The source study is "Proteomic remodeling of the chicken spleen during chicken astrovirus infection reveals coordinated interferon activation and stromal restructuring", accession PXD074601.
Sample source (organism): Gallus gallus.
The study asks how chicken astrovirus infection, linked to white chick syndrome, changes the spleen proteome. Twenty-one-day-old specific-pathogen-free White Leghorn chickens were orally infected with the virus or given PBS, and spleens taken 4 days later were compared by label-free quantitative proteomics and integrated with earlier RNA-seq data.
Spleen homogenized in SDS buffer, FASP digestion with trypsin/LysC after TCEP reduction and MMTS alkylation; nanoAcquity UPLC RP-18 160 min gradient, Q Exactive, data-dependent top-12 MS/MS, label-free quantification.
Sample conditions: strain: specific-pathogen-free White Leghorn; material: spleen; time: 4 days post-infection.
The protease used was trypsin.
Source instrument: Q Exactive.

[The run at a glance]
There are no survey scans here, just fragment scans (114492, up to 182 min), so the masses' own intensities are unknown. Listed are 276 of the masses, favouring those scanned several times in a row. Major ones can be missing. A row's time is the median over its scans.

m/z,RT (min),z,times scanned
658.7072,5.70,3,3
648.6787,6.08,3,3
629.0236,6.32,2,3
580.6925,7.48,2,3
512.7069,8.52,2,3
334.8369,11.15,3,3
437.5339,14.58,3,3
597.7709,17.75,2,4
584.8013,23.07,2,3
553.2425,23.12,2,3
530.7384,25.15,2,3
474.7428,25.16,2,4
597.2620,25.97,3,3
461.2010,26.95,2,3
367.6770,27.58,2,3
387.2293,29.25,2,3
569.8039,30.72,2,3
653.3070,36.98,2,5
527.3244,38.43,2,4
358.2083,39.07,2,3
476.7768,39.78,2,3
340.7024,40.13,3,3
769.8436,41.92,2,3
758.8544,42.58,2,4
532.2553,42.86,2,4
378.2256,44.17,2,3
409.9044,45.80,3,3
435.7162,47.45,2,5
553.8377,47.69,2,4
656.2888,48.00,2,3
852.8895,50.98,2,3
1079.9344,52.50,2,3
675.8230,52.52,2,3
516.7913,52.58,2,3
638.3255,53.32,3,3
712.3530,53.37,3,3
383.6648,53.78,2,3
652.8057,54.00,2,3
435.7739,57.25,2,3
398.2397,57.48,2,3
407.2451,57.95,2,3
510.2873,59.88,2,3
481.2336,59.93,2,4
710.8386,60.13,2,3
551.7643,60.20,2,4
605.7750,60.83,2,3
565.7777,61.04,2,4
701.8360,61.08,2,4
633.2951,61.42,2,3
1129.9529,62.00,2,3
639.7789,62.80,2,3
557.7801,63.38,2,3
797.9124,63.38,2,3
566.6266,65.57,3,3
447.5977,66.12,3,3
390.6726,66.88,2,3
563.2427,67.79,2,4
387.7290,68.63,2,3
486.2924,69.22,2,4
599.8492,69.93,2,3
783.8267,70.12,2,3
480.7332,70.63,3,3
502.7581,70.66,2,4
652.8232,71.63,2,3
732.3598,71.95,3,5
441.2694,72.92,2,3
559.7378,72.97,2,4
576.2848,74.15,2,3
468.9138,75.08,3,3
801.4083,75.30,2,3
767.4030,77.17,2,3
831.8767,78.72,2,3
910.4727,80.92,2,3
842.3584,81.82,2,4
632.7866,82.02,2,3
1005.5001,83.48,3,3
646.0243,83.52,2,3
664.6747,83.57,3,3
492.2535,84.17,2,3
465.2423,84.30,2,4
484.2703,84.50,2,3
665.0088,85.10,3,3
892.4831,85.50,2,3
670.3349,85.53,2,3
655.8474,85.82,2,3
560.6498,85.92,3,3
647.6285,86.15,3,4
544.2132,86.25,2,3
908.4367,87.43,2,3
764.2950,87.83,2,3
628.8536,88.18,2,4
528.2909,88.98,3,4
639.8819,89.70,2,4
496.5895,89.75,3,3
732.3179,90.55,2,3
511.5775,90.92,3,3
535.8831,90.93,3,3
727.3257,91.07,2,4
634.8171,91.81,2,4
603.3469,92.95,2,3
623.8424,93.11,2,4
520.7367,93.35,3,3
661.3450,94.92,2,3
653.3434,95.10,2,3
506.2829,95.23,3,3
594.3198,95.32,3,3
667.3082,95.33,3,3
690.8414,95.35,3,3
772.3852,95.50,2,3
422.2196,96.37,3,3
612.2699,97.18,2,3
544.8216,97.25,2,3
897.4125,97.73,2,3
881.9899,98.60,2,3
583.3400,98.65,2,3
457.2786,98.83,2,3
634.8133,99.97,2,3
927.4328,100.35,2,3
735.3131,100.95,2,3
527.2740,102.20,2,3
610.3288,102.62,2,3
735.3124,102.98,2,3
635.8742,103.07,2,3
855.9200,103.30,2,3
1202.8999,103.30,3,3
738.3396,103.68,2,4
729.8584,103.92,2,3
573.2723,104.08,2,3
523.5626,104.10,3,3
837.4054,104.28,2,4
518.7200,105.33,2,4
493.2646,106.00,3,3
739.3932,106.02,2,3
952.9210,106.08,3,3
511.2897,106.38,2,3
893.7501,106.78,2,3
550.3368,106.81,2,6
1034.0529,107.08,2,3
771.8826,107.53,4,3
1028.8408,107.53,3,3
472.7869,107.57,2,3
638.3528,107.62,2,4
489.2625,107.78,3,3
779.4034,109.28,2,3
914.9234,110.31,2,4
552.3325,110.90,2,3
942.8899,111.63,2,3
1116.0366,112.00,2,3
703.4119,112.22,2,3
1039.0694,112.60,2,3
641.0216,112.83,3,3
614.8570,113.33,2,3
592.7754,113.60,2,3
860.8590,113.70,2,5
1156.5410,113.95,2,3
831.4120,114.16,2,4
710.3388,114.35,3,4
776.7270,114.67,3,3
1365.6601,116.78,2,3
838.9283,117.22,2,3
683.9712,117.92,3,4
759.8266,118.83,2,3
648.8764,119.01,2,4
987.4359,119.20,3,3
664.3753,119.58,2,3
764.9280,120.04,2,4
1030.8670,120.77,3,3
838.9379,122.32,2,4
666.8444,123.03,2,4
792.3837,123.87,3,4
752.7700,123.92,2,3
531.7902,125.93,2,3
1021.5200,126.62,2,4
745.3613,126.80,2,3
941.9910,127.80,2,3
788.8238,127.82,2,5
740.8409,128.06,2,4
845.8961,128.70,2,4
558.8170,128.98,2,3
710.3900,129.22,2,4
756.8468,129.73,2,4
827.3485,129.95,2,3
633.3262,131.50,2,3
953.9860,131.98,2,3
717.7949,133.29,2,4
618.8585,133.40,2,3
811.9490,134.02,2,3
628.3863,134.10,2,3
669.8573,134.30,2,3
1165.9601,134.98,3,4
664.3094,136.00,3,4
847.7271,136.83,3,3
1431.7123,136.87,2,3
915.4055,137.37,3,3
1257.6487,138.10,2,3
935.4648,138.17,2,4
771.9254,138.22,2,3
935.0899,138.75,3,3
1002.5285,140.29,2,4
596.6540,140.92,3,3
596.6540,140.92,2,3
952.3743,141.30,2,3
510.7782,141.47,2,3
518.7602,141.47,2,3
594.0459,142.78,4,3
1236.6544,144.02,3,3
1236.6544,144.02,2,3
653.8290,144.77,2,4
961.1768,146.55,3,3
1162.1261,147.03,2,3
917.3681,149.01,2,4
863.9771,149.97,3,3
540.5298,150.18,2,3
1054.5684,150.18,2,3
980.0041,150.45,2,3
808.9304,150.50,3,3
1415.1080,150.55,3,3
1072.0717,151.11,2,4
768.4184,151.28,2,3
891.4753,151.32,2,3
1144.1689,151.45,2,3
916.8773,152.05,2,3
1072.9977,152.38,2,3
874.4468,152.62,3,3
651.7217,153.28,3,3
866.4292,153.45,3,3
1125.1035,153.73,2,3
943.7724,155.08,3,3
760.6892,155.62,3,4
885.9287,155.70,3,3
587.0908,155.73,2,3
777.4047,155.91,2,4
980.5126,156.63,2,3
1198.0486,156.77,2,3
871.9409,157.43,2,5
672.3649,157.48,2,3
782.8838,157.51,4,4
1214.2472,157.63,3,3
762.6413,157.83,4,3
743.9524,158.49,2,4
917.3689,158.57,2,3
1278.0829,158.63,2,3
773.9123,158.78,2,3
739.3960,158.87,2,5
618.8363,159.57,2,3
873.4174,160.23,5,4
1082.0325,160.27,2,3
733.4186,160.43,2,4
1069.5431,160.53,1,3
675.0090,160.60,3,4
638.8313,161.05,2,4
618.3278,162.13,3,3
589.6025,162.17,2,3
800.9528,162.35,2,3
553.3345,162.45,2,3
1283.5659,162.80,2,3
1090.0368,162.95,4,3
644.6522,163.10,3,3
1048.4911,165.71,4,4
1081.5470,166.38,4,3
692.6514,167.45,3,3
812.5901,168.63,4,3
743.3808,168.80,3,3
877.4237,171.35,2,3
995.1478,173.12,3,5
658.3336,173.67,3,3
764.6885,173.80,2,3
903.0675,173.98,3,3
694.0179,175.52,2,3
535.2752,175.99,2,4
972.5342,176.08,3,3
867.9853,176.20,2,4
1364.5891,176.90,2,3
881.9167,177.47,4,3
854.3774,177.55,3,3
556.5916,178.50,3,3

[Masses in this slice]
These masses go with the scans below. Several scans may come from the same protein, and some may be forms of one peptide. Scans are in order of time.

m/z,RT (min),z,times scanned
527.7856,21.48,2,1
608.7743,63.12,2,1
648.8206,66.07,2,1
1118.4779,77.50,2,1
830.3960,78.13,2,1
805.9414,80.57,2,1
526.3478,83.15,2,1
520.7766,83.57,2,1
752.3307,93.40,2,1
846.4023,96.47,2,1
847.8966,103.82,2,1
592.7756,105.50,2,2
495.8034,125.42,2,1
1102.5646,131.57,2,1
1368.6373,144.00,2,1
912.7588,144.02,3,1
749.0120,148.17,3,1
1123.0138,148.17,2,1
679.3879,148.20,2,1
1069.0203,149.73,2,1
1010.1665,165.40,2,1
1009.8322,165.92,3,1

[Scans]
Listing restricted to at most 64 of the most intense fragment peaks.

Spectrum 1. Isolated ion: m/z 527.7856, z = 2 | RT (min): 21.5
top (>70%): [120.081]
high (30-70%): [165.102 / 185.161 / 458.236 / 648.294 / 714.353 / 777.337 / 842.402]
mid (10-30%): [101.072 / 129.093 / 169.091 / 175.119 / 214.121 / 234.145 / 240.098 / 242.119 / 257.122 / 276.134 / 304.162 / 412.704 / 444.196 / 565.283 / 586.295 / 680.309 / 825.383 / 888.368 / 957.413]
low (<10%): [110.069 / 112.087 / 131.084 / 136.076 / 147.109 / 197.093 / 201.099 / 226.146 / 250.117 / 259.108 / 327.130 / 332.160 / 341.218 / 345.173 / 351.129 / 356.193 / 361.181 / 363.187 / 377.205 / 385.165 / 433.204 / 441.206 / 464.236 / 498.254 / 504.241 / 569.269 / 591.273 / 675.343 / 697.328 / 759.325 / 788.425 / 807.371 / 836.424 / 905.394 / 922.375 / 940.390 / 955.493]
Peak identities:
m/z 101.072: Q immonium
m/z 112.087: R-NH3 immonium
m/z 175.119: y1
m/z 304.162: y2
m/z 341.218: b3
m/z 361.181: y3
m/z 412.704: y7-H2O++
m/z 441.206: y4-NH3
m/z 458.236: y4
m/z 569.269: y5-NH3
m/z 586.295: y5
m/z 697.328: y6-NH3
m/z 714.353: y6
m/z 825.383: y7-NH3
m/z 955.493: y8
Candidate: VLQQQPGER - confident
Further peaks fit a co-eluting peptide: FQEGSAEER (2+, m/z 526.74): b2 276.134, y3 433.204, y4 504.241, y5 591.273, y6 648.294, y7 777.337, y8 905.394

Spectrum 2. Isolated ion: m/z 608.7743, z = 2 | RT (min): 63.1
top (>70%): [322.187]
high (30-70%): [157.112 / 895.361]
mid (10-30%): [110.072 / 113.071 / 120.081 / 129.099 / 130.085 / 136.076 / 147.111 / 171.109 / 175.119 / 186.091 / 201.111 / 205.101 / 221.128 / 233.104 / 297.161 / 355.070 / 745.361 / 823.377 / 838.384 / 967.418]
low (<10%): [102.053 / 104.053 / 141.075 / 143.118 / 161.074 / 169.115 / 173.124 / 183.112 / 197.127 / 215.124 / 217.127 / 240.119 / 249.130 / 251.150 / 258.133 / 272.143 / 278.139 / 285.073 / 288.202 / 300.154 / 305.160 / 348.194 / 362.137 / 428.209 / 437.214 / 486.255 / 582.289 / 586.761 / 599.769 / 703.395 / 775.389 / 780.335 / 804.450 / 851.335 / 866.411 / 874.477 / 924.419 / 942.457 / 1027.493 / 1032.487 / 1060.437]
Peak identities:
m/z 104.053: M immonium
m/z 120.081: F immonium
m/z 175.119: y1
m/z 205.101: a2
m/z 297.161: y4++
m/z 305.160: y2-NH3
m/z 322.187: y2
m/z 362.137: b3
m/z 428.209: y6++
m/z 437.214: y3
m/z 599.769: precursor-H2O++
m/z 780.335: b6
m/z 838.384: y6-NH3
m/z 895.361: b7
m/z 967.418: y7-NH3
Candidate: TMEFDRDFR - confident

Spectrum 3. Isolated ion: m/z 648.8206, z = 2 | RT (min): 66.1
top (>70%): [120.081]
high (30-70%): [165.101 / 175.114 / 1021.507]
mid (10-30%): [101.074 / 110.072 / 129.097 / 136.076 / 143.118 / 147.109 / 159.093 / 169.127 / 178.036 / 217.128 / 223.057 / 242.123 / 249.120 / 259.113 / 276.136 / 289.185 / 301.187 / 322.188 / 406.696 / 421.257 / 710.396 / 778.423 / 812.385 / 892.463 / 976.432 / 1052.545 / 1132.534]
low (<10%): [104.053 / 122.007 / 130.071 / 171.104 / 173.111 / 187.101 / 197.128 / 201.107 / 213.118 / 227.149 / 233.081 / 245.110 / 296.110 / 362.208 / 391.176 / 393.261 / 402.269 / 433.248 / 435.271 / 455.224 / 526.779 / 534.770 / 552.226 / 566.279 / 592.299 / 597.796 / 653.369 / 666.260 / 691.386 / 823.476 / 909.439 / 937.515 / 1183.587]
Peak identities:
m/z 120.081: F immonium
m/z 276.136: b2
m/z 322.188: y2
m/z 435.271: y3
m/z 566.279: y9-H2O++
m/z 691.386: y5
m/z 778.423: y6
m/z 892.463: y7
m/z 1021.507: y8
m/z 1132.534: y9-NH3
Candidate: FQENSQQLFR - confident

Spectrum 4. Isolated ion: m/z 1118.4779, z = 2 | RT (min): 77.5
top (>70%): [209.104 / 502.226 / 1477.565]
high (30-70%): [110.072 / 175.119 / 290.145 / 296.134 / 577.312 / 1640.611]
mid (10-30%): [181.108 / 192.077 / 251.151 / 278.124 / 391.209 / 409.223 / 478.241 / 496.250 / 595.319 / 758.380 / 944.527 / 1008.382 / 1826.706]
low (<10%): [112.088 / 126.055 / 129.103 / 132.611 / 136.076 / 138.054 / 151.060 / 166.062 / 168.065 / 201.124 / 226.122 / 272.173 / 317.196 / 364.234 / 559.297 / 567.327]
Peak identities:
m/z 110.072: H immonium
m/z 112.088: R-NH3 immonium
m/z 136.076: Y immonium
m/z 175.119: y1
m/z 181.108: a2
m/z 201.124: internal-SI
m/z 209.104: b2
m/z 278.124: b3-H2O
m/z 290.145: y2
m/z 296.134: b3
m/z 391.209: b4-H2O
m/z 409.223: b4
m/z 478.241: b5-H2O
m/z 496.250: b5
m/z 502.226: y4
m/z 567.327: a6
m/z 577.312: b6-H2O
m/z 595.319: b6
m/z 758.380: b7
m/z 1008.382: y8
m/z 1477.565: y12
m/z 1640.611: y13
m/z 1826.706: y15
Candidate: AHSISVYPQEDFDEDPDDR via the M+1 peak - confident

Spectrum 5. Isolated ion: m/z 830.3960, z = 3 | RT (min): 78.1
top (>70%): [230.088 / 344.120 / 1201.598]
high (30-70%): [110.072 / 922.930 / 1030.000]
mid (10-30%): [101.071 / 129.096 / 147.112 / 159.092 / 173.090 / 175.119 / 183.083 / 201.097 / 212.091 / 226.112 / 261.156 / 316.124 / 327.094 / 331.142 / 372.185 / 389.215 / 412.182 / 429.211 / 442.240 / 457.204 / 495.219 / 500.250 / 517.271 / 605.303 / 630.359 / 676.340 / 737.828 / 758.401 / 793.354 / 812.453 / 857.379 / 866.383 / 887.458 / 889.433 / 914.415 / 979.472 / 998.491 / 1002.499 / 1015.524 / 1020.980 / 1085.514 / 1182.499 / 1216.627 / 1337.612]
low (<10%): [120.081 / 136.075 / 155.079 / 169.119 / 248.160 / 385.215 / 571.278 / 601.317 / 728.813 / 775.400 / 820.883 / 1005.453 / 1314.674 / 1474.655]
Peak identities:
m/z 101.071: Q immonium
m/z 110.072: H immonium
m/z 120.081: F immonium
m/z 136.075: Y immonium
m/z 147.112: y1
m/z 173.090: a2
m/z 248.160: y2
m/z 385.215: y3
m/z 412.182: b4-H2O
m/z 442.240: y4
m/z 605.303: y5
m/z 676.340: y6
m/z 737.828: y13++
m/z 775.400: y7
m/z 793.354: y14-NH3++
m/z 857.379: b15++
m/z 866.383: y15++
m/z 914.415: y16-NH3++
m/z 922.930: y16++
m/z 979.472: y17++
m/z 1005.453: y9
m/z 1020.980: y18-H2O++
m/z 1030.000: y18++
m/z 1085.514: y19-NH3++
m/z 1337.612: y12
m/z 1474.655: y13
Candidate: EATQTLLEQHGFQDDVAYGHTK via the M+1 peak - confident

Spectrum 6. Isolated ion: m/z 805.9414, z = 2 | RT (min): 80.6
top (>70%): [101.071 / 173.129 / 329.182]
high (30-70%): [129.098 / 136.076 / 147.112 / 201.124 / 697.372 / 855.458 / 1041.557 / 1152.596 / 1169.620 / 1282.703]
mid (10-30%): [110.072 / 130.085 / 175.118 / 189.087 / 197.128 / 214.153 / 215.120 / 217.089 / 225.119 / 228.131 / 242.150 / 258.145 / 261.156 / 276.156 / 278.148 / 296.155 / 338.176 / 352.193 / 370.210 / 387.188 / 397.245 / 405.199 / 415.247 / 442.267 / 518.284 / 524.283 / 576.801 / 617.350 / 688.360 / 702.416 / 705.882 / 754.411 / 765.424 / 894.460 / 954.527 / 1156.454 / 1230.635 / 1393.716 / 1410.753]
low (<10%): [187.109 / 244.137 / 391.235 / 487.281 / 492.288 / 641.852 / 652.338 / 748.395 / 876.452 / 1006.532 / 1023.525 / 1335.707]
Peak identities:
m/z 101.071: Q immonium
m/z 110.072: H immonium
m/z 130.085: y1-NH3
m/z 147.112: y1
m/z 173.129: a2
m/z 187.109: internal-SV
m/z 201.124: b2
m/z 242.150: internal-QL
m/z 258.145: y2-H2O
m/z 276.156: y2
m/z 329.182: b3
m/z 370.210: internal-QLQ
m/z 387.188: y3-H2O
m/z 405.199: y3
m/z 442.267: b4
m/z 518.284: y4
m/z 576.801: y10-NH3++
m/z 617.350: y5
m/z 641.852: y11++
m/z 697.372: y12-NH3++
m/z 705.882: y12++
m/z 754.411: y6
m/z 855.458: y7
m/z 954.527: y8
m/z 1041.557: y9
m/z 1152.596: y10-NH3
m/z 1169.620: y10
m/z 1282.703: y11
m/z 1410.753: y12
Candidate: TVQLQSVTHVIEEK - confident

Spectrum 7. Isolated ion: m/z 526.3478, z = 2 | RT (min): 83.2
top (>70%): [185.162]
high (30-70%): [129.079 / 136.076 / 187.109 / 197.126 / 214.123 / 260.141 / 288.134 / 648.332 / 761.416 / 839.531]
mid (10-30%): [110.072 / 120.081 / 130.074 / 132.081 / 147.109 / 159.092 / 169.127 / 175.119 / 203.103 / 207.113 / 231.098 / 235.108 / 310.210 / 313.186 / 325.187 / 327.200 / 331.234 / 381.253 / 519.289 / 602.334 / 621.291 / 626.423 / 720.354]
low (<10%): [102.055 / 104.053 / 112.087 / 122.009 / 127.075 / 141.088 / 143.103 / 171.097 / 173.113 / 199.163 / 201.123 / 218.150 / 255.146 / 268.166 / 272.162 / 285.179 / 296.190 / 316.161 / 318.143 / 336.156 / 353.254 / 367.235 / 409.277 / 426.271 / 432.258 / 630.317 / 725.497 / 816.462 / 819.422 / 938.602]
Peak identities:
m/z 185.162: a2
m/z 201.123: y2-NH3
m/z 218.150: y2
m/z 310.210: internal-PVI
m/z 313.186: internal-VNV
m/z 327.200: b3
m/z 331.234: y3
m/z 409.277: internal-VPVI
m/z 426.271: b4
m/z 626.423: y6
m/z 725.497: y7
m/z 839.531: y8
m/z 938.602: y9
Candidate: IVNVVPVIAK - confident
Further peaks fit a co-eluting peptide: TWIESVTGR (2+, m/z 524.77): y1 175.119, b2 288.134, y4 432.258, y5 519.289, y6 648.332, y7 761.416

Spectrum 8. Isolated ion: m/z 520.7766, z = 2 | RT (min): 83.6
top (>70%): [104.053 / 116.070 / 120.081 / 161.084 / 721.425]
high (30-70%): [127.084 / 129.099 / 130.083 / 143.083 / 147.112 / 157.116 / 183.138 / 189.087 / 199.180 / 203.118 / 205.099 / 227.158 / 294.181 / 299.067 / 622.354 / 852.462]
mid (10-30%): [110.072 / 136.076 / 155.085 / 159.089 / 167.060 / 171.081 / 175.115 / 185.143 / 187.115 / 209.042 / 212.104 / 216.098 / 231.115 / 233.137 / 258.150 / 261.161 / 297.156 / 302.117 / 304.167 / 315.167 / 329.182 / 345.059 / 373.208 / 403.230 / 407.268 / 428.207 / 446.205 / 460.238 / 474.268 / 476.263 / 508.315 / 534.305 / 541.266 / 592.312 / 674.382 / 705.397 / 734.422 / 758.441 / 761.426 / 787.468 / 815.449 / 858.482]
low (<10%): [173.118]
Peak identities:
m/z 104.053: M immonium
m/z 120.081: F immonium
m/z 147.112: y1
m/z 189.087: b2
m/z 294.181: y2
m/z 297.156: internal-VNT-H2O
m/z 302.117: b3-H2O
m/z 315.167: internal-VNT
m/z 329.182: internal-NTL
m/z 407.268: y3
m/z 446.205: internal-TMVN
m/z 508.315: y4
m/z 622.354: y5
m/z 721.425: y6
m/z 852.462: y7
Candidate: STMVNTLFK - confident

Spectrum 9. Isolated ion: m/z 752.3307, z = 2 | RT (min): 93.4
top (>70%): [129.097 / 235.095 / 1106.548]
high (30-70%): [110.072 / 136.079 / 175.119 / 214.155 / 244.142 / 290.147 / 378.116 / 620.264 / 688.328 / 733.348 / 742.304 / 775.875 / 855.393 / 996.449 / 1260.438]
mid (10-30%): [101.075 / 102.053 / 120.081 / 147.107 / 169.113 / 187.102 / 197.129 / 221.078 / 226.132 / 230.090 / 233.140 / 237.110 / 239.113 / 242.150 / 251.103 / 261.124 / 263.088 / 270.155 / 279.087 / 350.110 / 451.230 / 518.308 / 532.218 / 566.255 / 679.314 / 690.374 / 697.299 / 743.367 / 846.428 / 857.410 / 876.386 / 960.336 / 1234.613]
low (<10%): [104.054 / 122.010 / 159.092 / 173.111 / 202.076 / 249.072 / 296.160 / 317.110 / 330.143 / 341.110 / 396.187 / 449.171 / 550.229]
Peak identities:
m/z 104.054: M immonium
m/z 120.081: F immonium
m/z 175.119: y1
m/z 235.095: a2
m/z 263.088: b2
m/z 290.147: y2
m/z 566.255: y4
m/z 697.299: y5
Candidate: LC(+45.99)PTDKTMEFDR via the M+2 peak - tentative

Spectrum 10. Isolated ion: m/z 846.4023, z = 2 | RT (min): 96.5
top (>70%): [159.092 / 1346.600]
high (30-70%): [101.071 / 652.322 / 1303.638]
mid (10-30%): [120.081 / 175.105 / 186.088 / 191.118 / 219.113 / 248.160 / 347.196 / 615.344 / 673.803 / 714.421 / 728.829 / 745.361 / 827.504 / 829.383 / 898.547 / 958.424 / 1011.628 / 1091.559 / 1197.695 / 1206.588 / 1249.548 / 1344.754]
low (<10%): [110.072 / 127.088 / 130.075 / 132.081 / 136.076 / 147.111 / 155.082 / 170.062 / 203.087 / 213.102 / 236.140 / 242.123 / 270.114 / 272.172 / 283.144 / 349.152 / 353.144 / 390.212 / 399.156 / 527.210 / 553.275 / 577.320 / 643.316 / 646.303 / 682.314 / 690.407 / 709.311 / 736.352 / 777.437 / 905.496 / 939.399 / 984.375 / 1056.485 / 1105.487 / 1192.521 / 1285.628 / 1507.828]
Peak identities:
m/z 101.071: Q immonium
m/z 147.111: y1
m/z 159.092: W immonium
m/z 203.087: b2
m/z 248.160: y2
m/z 527.210: internal-PDGEQ
m/z 577.320: y5
m/z 643.316: y12-H2O++
m/z 652.322: y12++
m/z 690.407: y6
m/z 736.352: y13-H2O++
m/z 745.361: y13++
m/z 777.437: y7
m/z 905.496: y8
m/z 1091.559: y10
m/z 1206.588: y11
m/z 1285.628: y12-H2O
m/z 1303.638: y12
Candidate: AMWPDGEQSITEVTK - confident
Further peaks fit a co-eluting peptide: FAQPGSFEFEYSQR (2+, m/z 846.89): b2 219.113, y3 390.212, y4 553.275, y5 682.314, y6 829.383, y7 958.424, y9 1192.521, y10 1249.548, y11 1346.600

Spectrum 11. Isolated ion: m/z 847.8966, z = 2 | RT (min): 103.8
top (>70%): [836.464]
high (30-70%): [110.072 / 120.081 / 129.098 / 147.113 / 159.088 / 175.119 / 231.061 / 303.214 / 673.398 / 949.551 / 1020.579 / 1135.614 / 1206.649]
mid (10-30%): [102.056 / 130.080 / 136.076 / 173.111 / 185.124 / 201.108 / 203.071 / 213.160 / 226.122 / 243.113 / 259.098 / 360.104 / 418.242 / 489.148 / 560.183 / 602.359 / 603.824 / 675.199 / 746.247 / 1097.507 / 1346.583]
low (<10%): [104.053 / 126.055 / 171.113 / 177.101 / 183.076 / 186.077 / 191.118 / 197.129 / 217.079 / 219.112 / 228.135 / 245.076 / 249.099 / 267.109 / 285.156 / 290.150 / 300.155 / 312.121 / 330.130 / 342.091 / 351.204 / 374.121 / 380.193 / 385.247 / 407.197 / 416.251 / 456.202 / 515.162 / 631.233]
Peak identities:
m/z 102.056: E immonium
m/z 136.076: Y immonium
m/z 175.119: y1
m/z 231.061: b2
m/z 245.076: internal-DE
m/z 300.155: internal-DAI
m/z 303.214: y2
m/z 312.121: internal-EEA-H2O
m/z 330.130: internal-EEA
m/z 342.091: b3-H2O
m/z 360.104: b3
m/z 374.121: internal-DEE
m/z 418.242: y3
m/z 489.148: b4
m/z 560.183: b5
m/z 602.359: y5
m/z 603.824: y11++
m/z 673.398: y6
m/z 746.247: b7
m/z 836.464: y7
m/z 949.551: y8
m/z 1020.579: y9
m/z 1135.614: y10
m/z 1206.649: y11
Candidate: DDEEADAIYAALDKR - confident

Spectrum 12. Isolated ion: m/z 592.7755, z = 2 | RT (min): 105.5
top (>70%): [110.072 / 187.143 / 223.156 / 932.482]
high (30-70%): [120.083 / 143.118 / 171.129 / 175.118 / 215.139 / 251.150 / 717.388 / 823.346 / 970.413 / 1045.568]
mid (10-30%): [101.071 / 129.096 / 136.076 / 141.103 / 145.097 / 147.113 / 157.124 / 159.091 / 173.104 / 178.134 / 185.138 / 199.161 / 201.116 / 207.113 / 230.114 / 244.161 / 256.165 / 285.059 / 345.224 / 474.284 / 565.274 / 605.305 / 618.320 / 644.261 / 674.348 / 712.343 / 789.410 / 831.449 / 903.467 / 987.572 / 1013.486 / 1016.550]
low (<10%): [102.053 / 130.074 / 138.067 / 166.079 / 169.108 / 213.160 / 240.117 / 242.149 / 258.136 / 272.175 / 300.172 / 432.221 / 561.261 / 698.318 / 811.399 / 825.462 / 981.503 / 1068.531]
Peak identities:
m/z 101.071: Q immonium
m/z 120.083: F immonium
m/z 175.118: y1
m/z 187.143: a2
m/z 215.139: b2
m/z 432.221: y3
m/z 561.261: y4
m/z 674.348: y5
m/z 823.346: y6
m/z 970.413: y7
Candidate: TLFC(+45.99)LEQER - confident

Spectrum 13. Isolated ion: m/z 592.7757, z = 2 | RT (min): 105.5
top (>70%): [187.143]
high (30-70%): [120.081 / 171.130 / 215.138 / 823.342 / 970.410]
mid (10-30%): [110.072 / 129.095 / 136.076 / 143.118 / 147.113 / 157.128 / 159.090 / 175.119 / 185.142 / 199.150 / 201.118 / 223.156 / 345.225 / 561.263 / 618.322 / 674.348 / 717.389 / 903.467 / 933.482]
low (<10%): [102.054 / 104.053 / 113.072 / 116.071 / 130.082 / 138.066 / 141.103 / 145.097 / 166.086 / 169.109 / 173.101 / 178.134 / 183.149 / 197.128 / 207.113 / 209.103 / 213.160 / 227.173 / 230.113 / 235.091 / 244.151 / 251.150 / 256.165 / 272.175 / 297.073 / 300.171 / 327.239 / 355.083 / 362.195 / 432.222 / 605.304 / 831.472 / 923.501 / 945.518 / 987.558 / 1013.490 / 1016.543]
Same precursor as scan 12 and at about the same time. The peaks in common include scan 12's b2, y1, y3, y4, y5, y6 and y7.
Peak identities:
m/z 102.054: E immonium
m/z 120.081: F immonium
m/z 175.119: y1
m/z 187.143: a2
m/z 197.128: b2-H2O
m/z 215.138: b2
m/z 297.073: internal-FC(+45.99)
m/z 432.222: y3
m/z 561.263: y4
m/z 674.348: y5
m/z 823.342: y6
m/z 970.410: y7
Candidate: TLFC(+45.99)LEQER - confident
Further peaks fit a co-eluting peptide: VVGVLLGSWQK (2+, m/z 593.35): y1 147.113, b3 256.165, y5 605.304, y7 831.472, y9 987.558

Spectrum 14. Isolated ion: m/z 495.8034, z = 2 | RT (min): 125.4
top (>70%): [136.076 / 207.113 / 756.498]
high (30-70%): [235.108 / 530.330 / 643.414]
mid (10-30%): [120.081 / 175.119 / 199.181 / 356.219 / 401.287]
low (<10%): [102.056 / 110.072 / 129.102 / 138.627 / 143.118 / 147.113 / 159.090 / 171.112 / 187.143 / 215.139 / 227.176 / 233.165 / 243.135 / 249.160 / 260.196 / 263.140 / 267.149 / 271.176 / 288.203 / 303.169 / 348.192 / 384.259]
Peak identities:
m/z 102.056: E immonium
m/z 136.076: Y immonium
m/z 175.119: y1
m/z 199.181: internal-LL-CO
m/z 207.113: a2
m/z 215.139: internal-LE-CO
m/z 227.176: internal-LL
m/z 235.108: b2
m/z 243.135: internal-LE
m/z 271.176: y2-NH3
m/z 288.203: y2
m/z 348.192: b3
m/z 356.219: internal-LLE
m/z 384.259: y3-NH3
m/z 401.287: y3
m/z 530.330: y4
m/z 643.414: y5
m/z 756.498: y6
Candidate: AYLLELIR - confident

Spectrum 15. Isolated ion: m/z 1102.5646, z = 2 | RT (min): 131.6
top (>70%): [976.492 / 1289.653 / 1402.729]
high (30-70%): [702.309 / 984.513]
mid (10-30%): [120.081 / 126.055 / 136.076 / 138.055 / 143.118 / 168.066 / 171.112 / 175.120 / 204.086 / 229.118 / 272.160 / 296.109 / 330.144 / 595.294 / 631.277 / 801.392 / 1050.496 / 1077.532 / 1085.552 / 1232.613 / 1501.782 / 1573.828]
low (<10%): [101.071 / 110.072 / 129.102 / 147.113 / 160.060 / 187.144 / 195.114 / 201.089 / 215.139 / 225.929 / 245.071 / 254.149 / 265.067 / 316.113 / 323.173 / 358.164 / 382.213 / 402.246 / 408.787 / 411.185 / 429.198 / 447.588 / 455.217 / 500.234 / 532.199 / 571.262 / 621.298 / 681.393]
Peak identities:
m/z 101.071: Q immonium
m/z 120.081: F immonium
m/z 143.118: a2
m/z 171.112: b2
m/z 175.120: y1
m/z 201.089: internal-EA
m/z 229.118: internal-VE
m/z 272.160: a3
m/z 402.246: y3
m/z 411.185: b4-H2O
m/z 429.198: b4
m/z 455.217: internal-PEEV
m/z 500.234: b5
m/z 631.277: b6
m/z 702.309: b7
m/z 801.392: b8
m/z 984.513: y9
m/z 1085.552: y10
m/z 1232.613: y11
m/z 1289.653: y12
m/z 1402.729: y13
m/z 1501.782: y14
Candidate: AVEEAMAVIGFTPEEVGAVQR via the M+1 peak - fairly confident

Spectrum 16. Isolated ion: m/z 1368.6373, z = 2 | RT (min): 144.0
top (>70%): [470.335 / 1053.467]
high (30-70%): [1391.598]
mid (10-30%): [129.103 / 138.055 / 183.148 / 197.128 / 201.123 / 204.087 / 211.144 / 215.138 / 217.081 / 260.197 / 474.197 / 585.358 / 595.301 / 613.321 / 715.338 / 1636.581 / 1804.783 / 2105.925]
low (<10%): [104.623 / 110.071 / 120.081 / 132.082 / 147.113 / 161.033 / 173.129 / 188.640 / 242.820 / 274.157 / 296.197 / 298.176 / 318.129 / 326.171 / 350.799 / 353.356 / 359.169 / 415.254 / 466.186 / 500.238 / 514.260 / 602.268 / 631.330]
Peak identities:
m/z 120.081: F immonium
m/z 129.103: y1-H2O
m/z 147.113: y1
m/z 173.129: internal-TV-CO
m/z 183.148: internal-PI-CO
m/z 197.128: b2-H2O
m/z 201.123: internal-TV
m/z 211.144: internal-PI
m/z 215.138: b2
m/z 217.081: internal-TD
m/z 260.197: y2
m/z 296.197: b3-H2O
m/z 318.129: internal-TDT
m/z 326.171: internal-DPI
m/z 359.169: internal-PGFG
m/z 415.254: b4
m/z 470.335: y4
m/z 474.197: internal-PGFGD
m/z 585.358: y5
m/z 613.321: b6-H2O
m/z 631.330: b6
m/z 1053.467: y18++
m/z 1391.598: y11
m/z 1804.783: y15
m/z 2105.925: y18
Candidate: LTVTDTPGFGDQINNENC(+45.99)WDPIIK - fairly confident

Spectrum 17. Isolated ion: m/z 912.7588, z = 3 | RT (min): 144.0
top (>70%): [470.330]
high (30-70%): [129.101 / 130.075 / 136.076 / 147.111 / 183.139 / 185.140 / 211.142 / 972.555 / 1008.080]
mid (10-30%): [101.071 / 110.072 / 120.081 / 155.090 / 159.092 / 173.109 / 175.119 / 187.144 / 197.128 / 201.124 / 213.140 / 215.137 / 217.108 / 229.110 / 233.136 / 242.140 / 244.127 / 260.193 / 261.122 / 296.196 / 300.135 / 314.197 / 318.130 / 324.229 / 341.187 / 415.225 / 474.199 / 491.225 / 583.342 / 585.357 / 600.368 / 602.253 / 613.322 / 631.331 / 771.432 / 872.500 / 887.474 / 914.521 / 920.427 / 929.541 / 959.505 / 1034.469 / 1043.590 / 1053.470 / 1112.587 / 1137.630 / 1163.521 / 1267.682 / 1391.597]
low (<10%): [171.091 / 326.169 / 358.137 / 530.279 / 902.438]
Same neutral mass as scan 16, in a different charge state and at about the same time. Shared peaks include scan 16's b2, b6, y1, y2, y4, y5, y11 and y18++.
Peak identities:
m/z 101.071: Q immonium
m/z 120.081: F immonium
m/z 129.101: y1-H2O
m/z 147.111: y1
m/z 159.092: W immonium
m/z 187.144: y3++
m/z 197.128: b2-H2O
m/z 215.137: b2
m/z 260.193: y2
m/z 296.196: b3-H2O
m/z 318.130: internal-TDT
m/z 326.169: internal-DPI
m/z 470.330: y4
m/z 530.279: b5
m/z 585.357: y5
m/z 602.253: internal-PGFGDQ
m/z 613.322: b6-H2O
m/z 631.331: b6
m/z 771.432: y6
m/z 920.427: y7
m/z 1034.469: y8
m/z 1053.470: y18++
m/z 1163.521: y9
m/z 1391.597: y11
Candidate: LTVTDTPGFGDQINNENC(+45.99)WDPIIK - confident

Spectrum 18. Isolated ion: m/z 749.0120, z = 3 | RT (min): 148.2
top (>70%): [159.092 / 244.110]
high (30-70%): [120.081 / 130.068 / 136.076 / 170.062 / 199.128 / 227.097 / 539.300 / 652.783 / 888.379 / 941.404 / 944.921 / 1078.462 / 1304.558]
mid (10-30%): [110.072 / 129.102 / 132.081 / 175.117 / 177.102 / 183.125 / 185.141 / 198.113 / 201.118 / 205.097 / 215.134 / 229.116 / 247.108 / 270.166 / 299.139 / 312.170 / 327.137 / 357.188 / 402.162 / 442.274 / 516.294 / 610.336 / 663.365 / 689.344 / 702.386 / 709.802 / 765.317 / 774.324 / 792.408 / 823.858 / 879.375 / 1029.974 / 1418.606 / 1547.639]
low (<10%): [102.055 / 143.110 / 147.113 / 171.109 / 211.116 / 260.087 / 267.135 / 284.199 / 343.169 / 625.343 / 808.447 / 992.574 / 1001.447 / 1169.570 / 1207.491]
Peak identities:
m/z 102.055: E immonium
m/z 110.072: H immonium
m/z 120.081: F immonium
m/z 159.092: W immonium
m/z 175.117: y1
m/z 229.116: internal-EV
m/z 244.110: b2
m/z 357.188: b3
m/z 516.294: y4
m/z 652.783: y10++
m/z 663.365: y5
m/z 709.802: y11++
m/z 765.317: y12-H2O++
m/z 774.324: y12++
m/z 792.408: y6
m/z 823.858: y13++
m/z 879.375: y14-H2O++
m/z 888.379: y14++
m/z 941.404: y7
m/z 944.921: y15++
m/z 1029.974: y17++
m/z 1078.462: y8
m/z 1207.491: y9
m/z 1304.558: y10
m/z 1418.606: y11
m/z 1547.639: y12
Candidate: WGIIEVENPEHC(+45.99)EFPMLR - confident

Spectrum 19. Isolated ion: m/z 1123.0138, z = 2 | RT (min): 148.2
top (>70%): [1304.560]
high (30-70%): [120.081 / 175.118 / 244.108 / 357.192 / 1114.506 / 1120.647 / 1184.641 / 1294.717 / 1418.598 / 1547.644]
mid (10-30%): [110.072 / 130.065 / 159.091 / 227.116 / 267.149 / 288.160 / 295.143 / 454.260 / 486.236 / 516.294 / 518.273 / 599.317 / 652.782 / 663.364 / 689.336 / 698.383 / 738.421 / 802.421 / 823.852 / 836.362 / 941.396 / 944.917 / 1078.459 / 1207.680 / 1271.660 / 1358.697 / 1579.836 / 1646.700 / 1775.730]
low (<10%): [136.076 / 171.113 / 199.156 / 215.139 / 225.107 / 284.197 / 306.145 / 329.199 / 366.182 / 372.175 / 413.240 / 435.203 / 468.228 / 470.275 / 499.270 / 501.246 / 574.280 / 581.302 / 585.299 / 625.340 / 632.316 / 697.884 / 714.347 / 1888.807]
Same neutral mass as scan 18, in a different charge state and at about the same time. Shared peaks include that scan's y7, y8, y10, y10++, y11, y12, y13++ and y15++.
Peak identities:
m/z 110.072: H immonium
m/z 120.081: F immonium
m/z 159.091: W immonium
m/z 171.113: internal-GI
m/z 175.118: y1
m/z 244.108: b2
m/z 284.197: internal-GII
m/z 329.199: a3
m/z 357.192: b3
m/z 413.240: internal-GIIE
m/z 470.275: b4
m/z 499.270: y4-NH3
m/z 516.294: y4
m/z 581.302: b5-H2O
m/z 599.317: b5
m/z 652.782: y10++
m/z 663.364: y5
m/z 698.383: b6
m/z 823.852: y13++
m/z 941.396: y7
m/z 944.917: y15++
m/z 1078.459: y8
m/z 1114.506: precursor-NH3++
m/z 1304.560: y10
m/z 1418.598: y11
m/z 1547.644: y12
m/z 1646.700: y13
m/z 1775.730: y14
m/z 1888.807: y15
Candidate: WGIIEVENPEHC(+45.99)EFPMLR - confident

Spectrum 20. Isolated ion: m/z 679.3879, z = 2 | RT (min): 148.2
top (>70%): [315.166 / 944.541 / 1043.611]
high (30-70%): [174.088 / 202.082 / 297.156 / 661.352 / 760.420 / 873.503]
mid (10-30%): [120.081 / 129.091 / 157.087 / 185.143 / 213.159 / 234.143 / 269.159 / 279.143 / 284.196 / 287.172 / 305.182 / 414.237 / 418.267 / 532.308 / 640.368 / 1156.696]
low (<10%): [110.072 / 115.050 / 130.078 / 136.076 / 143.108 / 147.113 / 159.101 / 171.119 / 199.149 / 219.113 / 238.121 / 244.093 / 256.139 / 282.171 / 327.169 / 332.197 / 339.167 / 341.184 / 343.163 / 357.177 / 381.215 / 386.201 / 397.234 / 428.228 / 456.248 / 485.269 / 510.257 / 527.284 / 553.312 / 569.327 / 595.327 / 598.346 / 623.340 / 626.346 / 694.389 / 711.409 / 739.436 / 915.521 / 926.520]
Peak identities:
m/z 147.113: y1
m/z 174.088: a2
m/z 202.082: b2
m/z 213.159: internal-IV
m/z 234.143: y2
m/z 244.093: internal-EN
m/z 284.196: internal-IVA
m/z 287.172: a3
m/z 297.156: b3-H2O
m/z 305.182: y3
m/z 315.166: b3
m/z 339.167: internal-ENL-H2O
m/z 343.163: internal-VEN
m/z 357.177: internal-ENL
m/z 386.201: internal-NLAS
m/z 414.237: b4
m/z 418.267: y4
m/z 456.248: internal-LVEN
m/z 485.269: b5
m/z 532.308: y5
m/z 661.352: y6
m/z 760.420: y7
m/z 873.503: y8
m/z 944.541: y9
m/z 1043.611: y10
m/z 1156.696: y11
Candidate: NSIVALVENLASK - confident

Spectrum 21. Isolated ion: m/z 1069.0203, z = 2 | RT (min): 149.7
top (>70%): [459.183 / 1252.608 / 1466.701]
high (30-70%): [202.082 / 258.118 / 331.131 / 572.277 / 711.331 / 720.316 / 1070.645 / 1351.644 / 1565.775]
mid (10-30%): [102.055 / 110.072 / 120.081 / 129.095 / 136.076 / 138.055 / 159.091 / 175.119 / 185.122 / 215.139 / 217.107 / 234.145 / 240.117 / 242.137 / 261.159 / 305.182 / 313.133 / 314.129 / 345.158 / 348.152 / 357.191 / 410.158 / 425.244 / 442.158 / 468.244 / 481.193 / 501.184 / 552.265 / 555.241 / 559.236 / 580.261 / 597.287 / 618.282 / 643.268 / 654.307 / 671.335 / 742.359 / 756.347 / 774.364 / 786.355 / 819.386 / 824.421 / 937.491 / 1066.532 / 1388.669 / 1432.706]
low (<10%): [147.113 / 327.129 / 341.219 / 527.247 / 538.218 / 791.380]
Peak identities:
m/z 102.055: E immonium
m/z 136.076: Y immonium
m/z 147.113: y1
m/z 202.082: b2
m/z 234.145: y2
m/z 305.182: y3
m/z 341.219: internal-QIV
m/z 442.158: b4-NH3
m/z 459.183: b4
m/z 468.244: y4
m/z 555.241: b5-NH3
m/z 580.261: y5-NH3
m/z 597.287: y5
m/z 654.307: b6-NH3
m/z 671.335: b6
m/z 711.331: y6
m/z 786.355: b7
m/z 824.421: y7
m/z 937.491: y8
m/z 1066.532: y9
m/z 1252.608: y11
m/z 1466.701: y13
m/z 1565.775: y14
Candidate: NSEQIVDVGEELINEYASK - confident

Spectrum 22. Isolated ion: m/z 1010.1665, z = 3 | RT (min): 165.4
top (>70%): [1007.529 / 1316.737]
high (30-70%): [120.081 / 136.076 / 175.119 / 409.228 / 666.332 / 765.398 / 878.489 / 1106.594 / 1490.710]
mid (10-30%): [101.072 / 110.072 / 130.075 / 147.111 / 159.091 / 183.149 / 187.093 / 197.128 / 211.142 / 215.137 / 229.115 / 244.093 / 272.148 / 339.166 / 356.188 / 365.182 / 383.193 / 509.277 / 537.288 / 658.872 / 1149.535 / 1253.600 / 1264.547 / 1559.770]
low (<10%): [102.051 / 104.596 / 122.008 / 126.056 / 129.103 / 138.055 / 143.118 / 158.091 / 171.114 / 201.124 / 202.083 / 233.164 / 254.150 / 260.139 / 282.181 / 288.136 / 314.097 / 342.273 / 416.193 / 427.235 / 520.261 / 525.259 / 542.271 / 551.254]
Peak identities:
m/z 101.072: Q immonium
m/z 110.072: H immonium
m/z 120.081: F immonium
m/z 136.076: Y immonium
m/z 143.118: internal-GI-CO
m/z 158.091: y1-NH3
m/z 159.091: W immonium
m/z 171.114: internal-GI
m/z 175.119: y1
m/z 202.083: internal-SN
m/z 244.093: internal-NE
m/z 260.139: internal-TW-CO
m/z 288.136: internal-TW
m/z 383.193: b4-H2O
m/z 409.228: y3
m/z 416.193: internal-TWQ
m/z 520.261: y4-NH3
m/z 537.288: y4
m/z 542.271: internal-WQNI
m/z 658.872: y11++
m/z 666.332: y5
m/z 765.398: y6
m/z 878.489: y7
m/z 1007.529: y8
m/z 1106.594: y9
m/z 1316.737: y11
Candidate: EGITWQNIEYFSNEPIVELVEQPHR via the M+1 peak - fairly confident

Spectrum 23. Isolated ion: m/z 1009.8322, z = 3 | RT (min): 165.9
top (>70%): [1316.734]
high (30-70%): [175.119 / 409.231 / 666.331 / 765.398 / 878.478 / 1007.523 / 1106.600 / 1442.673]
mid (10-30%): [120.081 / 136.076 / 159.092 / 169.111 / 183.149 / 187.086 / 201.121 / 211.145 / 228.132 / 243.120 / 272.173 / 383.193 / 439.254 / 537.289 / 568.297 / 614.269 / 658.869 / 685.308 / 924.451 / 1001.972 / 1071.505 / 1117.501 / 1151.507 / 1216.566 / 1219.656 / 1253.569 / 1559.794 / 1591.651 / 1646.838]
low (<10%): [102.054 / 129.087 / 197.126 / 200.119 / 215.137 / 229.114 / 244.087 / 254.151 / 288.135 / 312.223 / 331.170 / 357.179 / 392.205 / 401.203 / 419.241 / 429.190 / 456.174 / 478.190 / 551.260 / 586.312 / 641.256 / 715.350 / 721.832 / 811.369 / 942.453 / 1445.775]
Peak identities:
m/z 102.054: a1
m/z 120.081: F immonium
m/z 136.076: Y immonium
m/z 159.092: W immonium
m/z 175.119: y1
m/z 183.149: internal-PI-CO
m/z 211.145: internal-PI
m/z 215.137: internal-IT
m/z 228.132: internal-NI
m/z 288.135: internal-TW
m/z 357.179: internal-NIE
m/z 383.193: b4-H2O
m/z 392.205: y3-NH3
m/z 401.203: b4
m/z 409.231: y3
m/z 429.190: internal-WQN
m/z 439.254: internal-EPIV
m/z 478.190: internal-FSNE
m/z 537.289: y4
m/z 658.869: y11++
m/z 666.331: y5
m/z 715.350: b6
m/z 765.398: y6
m/z 811.369: b7-H2O
m/z 878.478: y7
m/z 924.451: b8-H2O
m/z 942.453: b8
m/z 1007.523: y8
m/z 1071.505: b9
m/z 1106.600: y9
m/z 1216.566: b10-H2O
m/z 1219.656: y10
m/z 1316.734: y11
m/z 1445.775: y12
m/z 1559.794: y13
m/z 1646.838: y14
Candidate: EGITWQNIEYFSNEPIVELVEQPHR - confident

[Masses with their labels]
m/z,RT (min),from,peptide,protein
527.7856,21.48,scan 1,VLQQQPGER,MYO1G
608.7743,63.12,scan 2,TMEFDRDFR,MYO1G
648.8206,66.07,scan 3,FQENSQQLFR,MYO1G
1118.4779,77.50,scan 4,AHSISVYPQEDFDEDPDDR via the M+1 peak,SEPTIN12
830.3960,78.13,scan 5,EATQTLLEQHGFQDDVAYGHTK via the M+1 peak,MYO1G
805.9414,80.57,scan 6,TVQLQSVTHVIEEK,SEPTIN12
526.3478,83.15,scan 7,IVNVVPVIAK,SEPTIN12
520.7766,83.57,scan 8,STMVNTLFK,SEPTIN12
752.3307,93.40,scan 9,LC(+45.99)PTDKTMEFDR via the M+2 peak (uncertain),"MYO1G, if the peptide is right"
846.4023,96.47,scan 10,AMWPDGEQSITEVTK,MYO1G
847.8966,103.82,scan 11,DDEEADAIYAALDKR,PRPF6
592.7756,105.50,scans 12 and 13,TLFC(+45.99)LEQER,MYO1G
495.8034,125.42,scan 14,AYLLELIR,MYO1G
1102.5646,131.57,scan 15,AVEEAMAVIGFTPEEVGAVQR via the M+1 peak,MYO1G
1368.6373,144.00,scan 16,LTVTDTPGFGDQINNENC(+45.99)WDPIIK,SEPTIN12
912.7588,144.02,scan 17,LTVTDTPGFGDQINNENC(+45.99)WDPIIK,SEPTIN12
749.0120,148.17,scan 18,WGIIEVENPEHC(+45.99)EFPMLR,SEPTIN12
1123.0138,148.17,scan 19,WGIIEVENPEHC(+45.99)EFPMLR,SEPTIN12
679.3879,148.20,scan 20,NSIVALVENLASK,MYO1G
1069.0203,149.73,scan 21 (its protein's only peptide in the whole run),NSEQIVDVGEELINEYASK,EMC2 (rests on one peptide)
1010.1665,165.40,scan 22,EGITWQNIEYFSNEPIVELVEQPHR via the M+1 peak,MYO1G
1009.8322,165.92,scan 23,EGITWQNIEYFSNEPIVELVEQPHR,MYO1G

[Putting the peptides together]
- Scans 1, 2, 3, 5, 10, 12, 13, 14, 15, 20, 22 and 23: 10 peptides of Unconventional myosin-Ig (MYO1G, Q5ZMC2). These scans cover residues 191-199, 249-269, 427-451, 497-505, 546-560, 571-583, 658-679, 687-695, 739-746 and 773-782 of its 1007 residues. Scan 9 may belong here too.
- Scans 4, 6, 7, 8, 16, 17, 18 and 19: 6 peptides of Septin 12 (SEPTIN12, A0A8V0ZC31). These scans cover residues 376-384, 403-416, 422-445, 500-509, 531-549 and 584-601 of its 655 residues.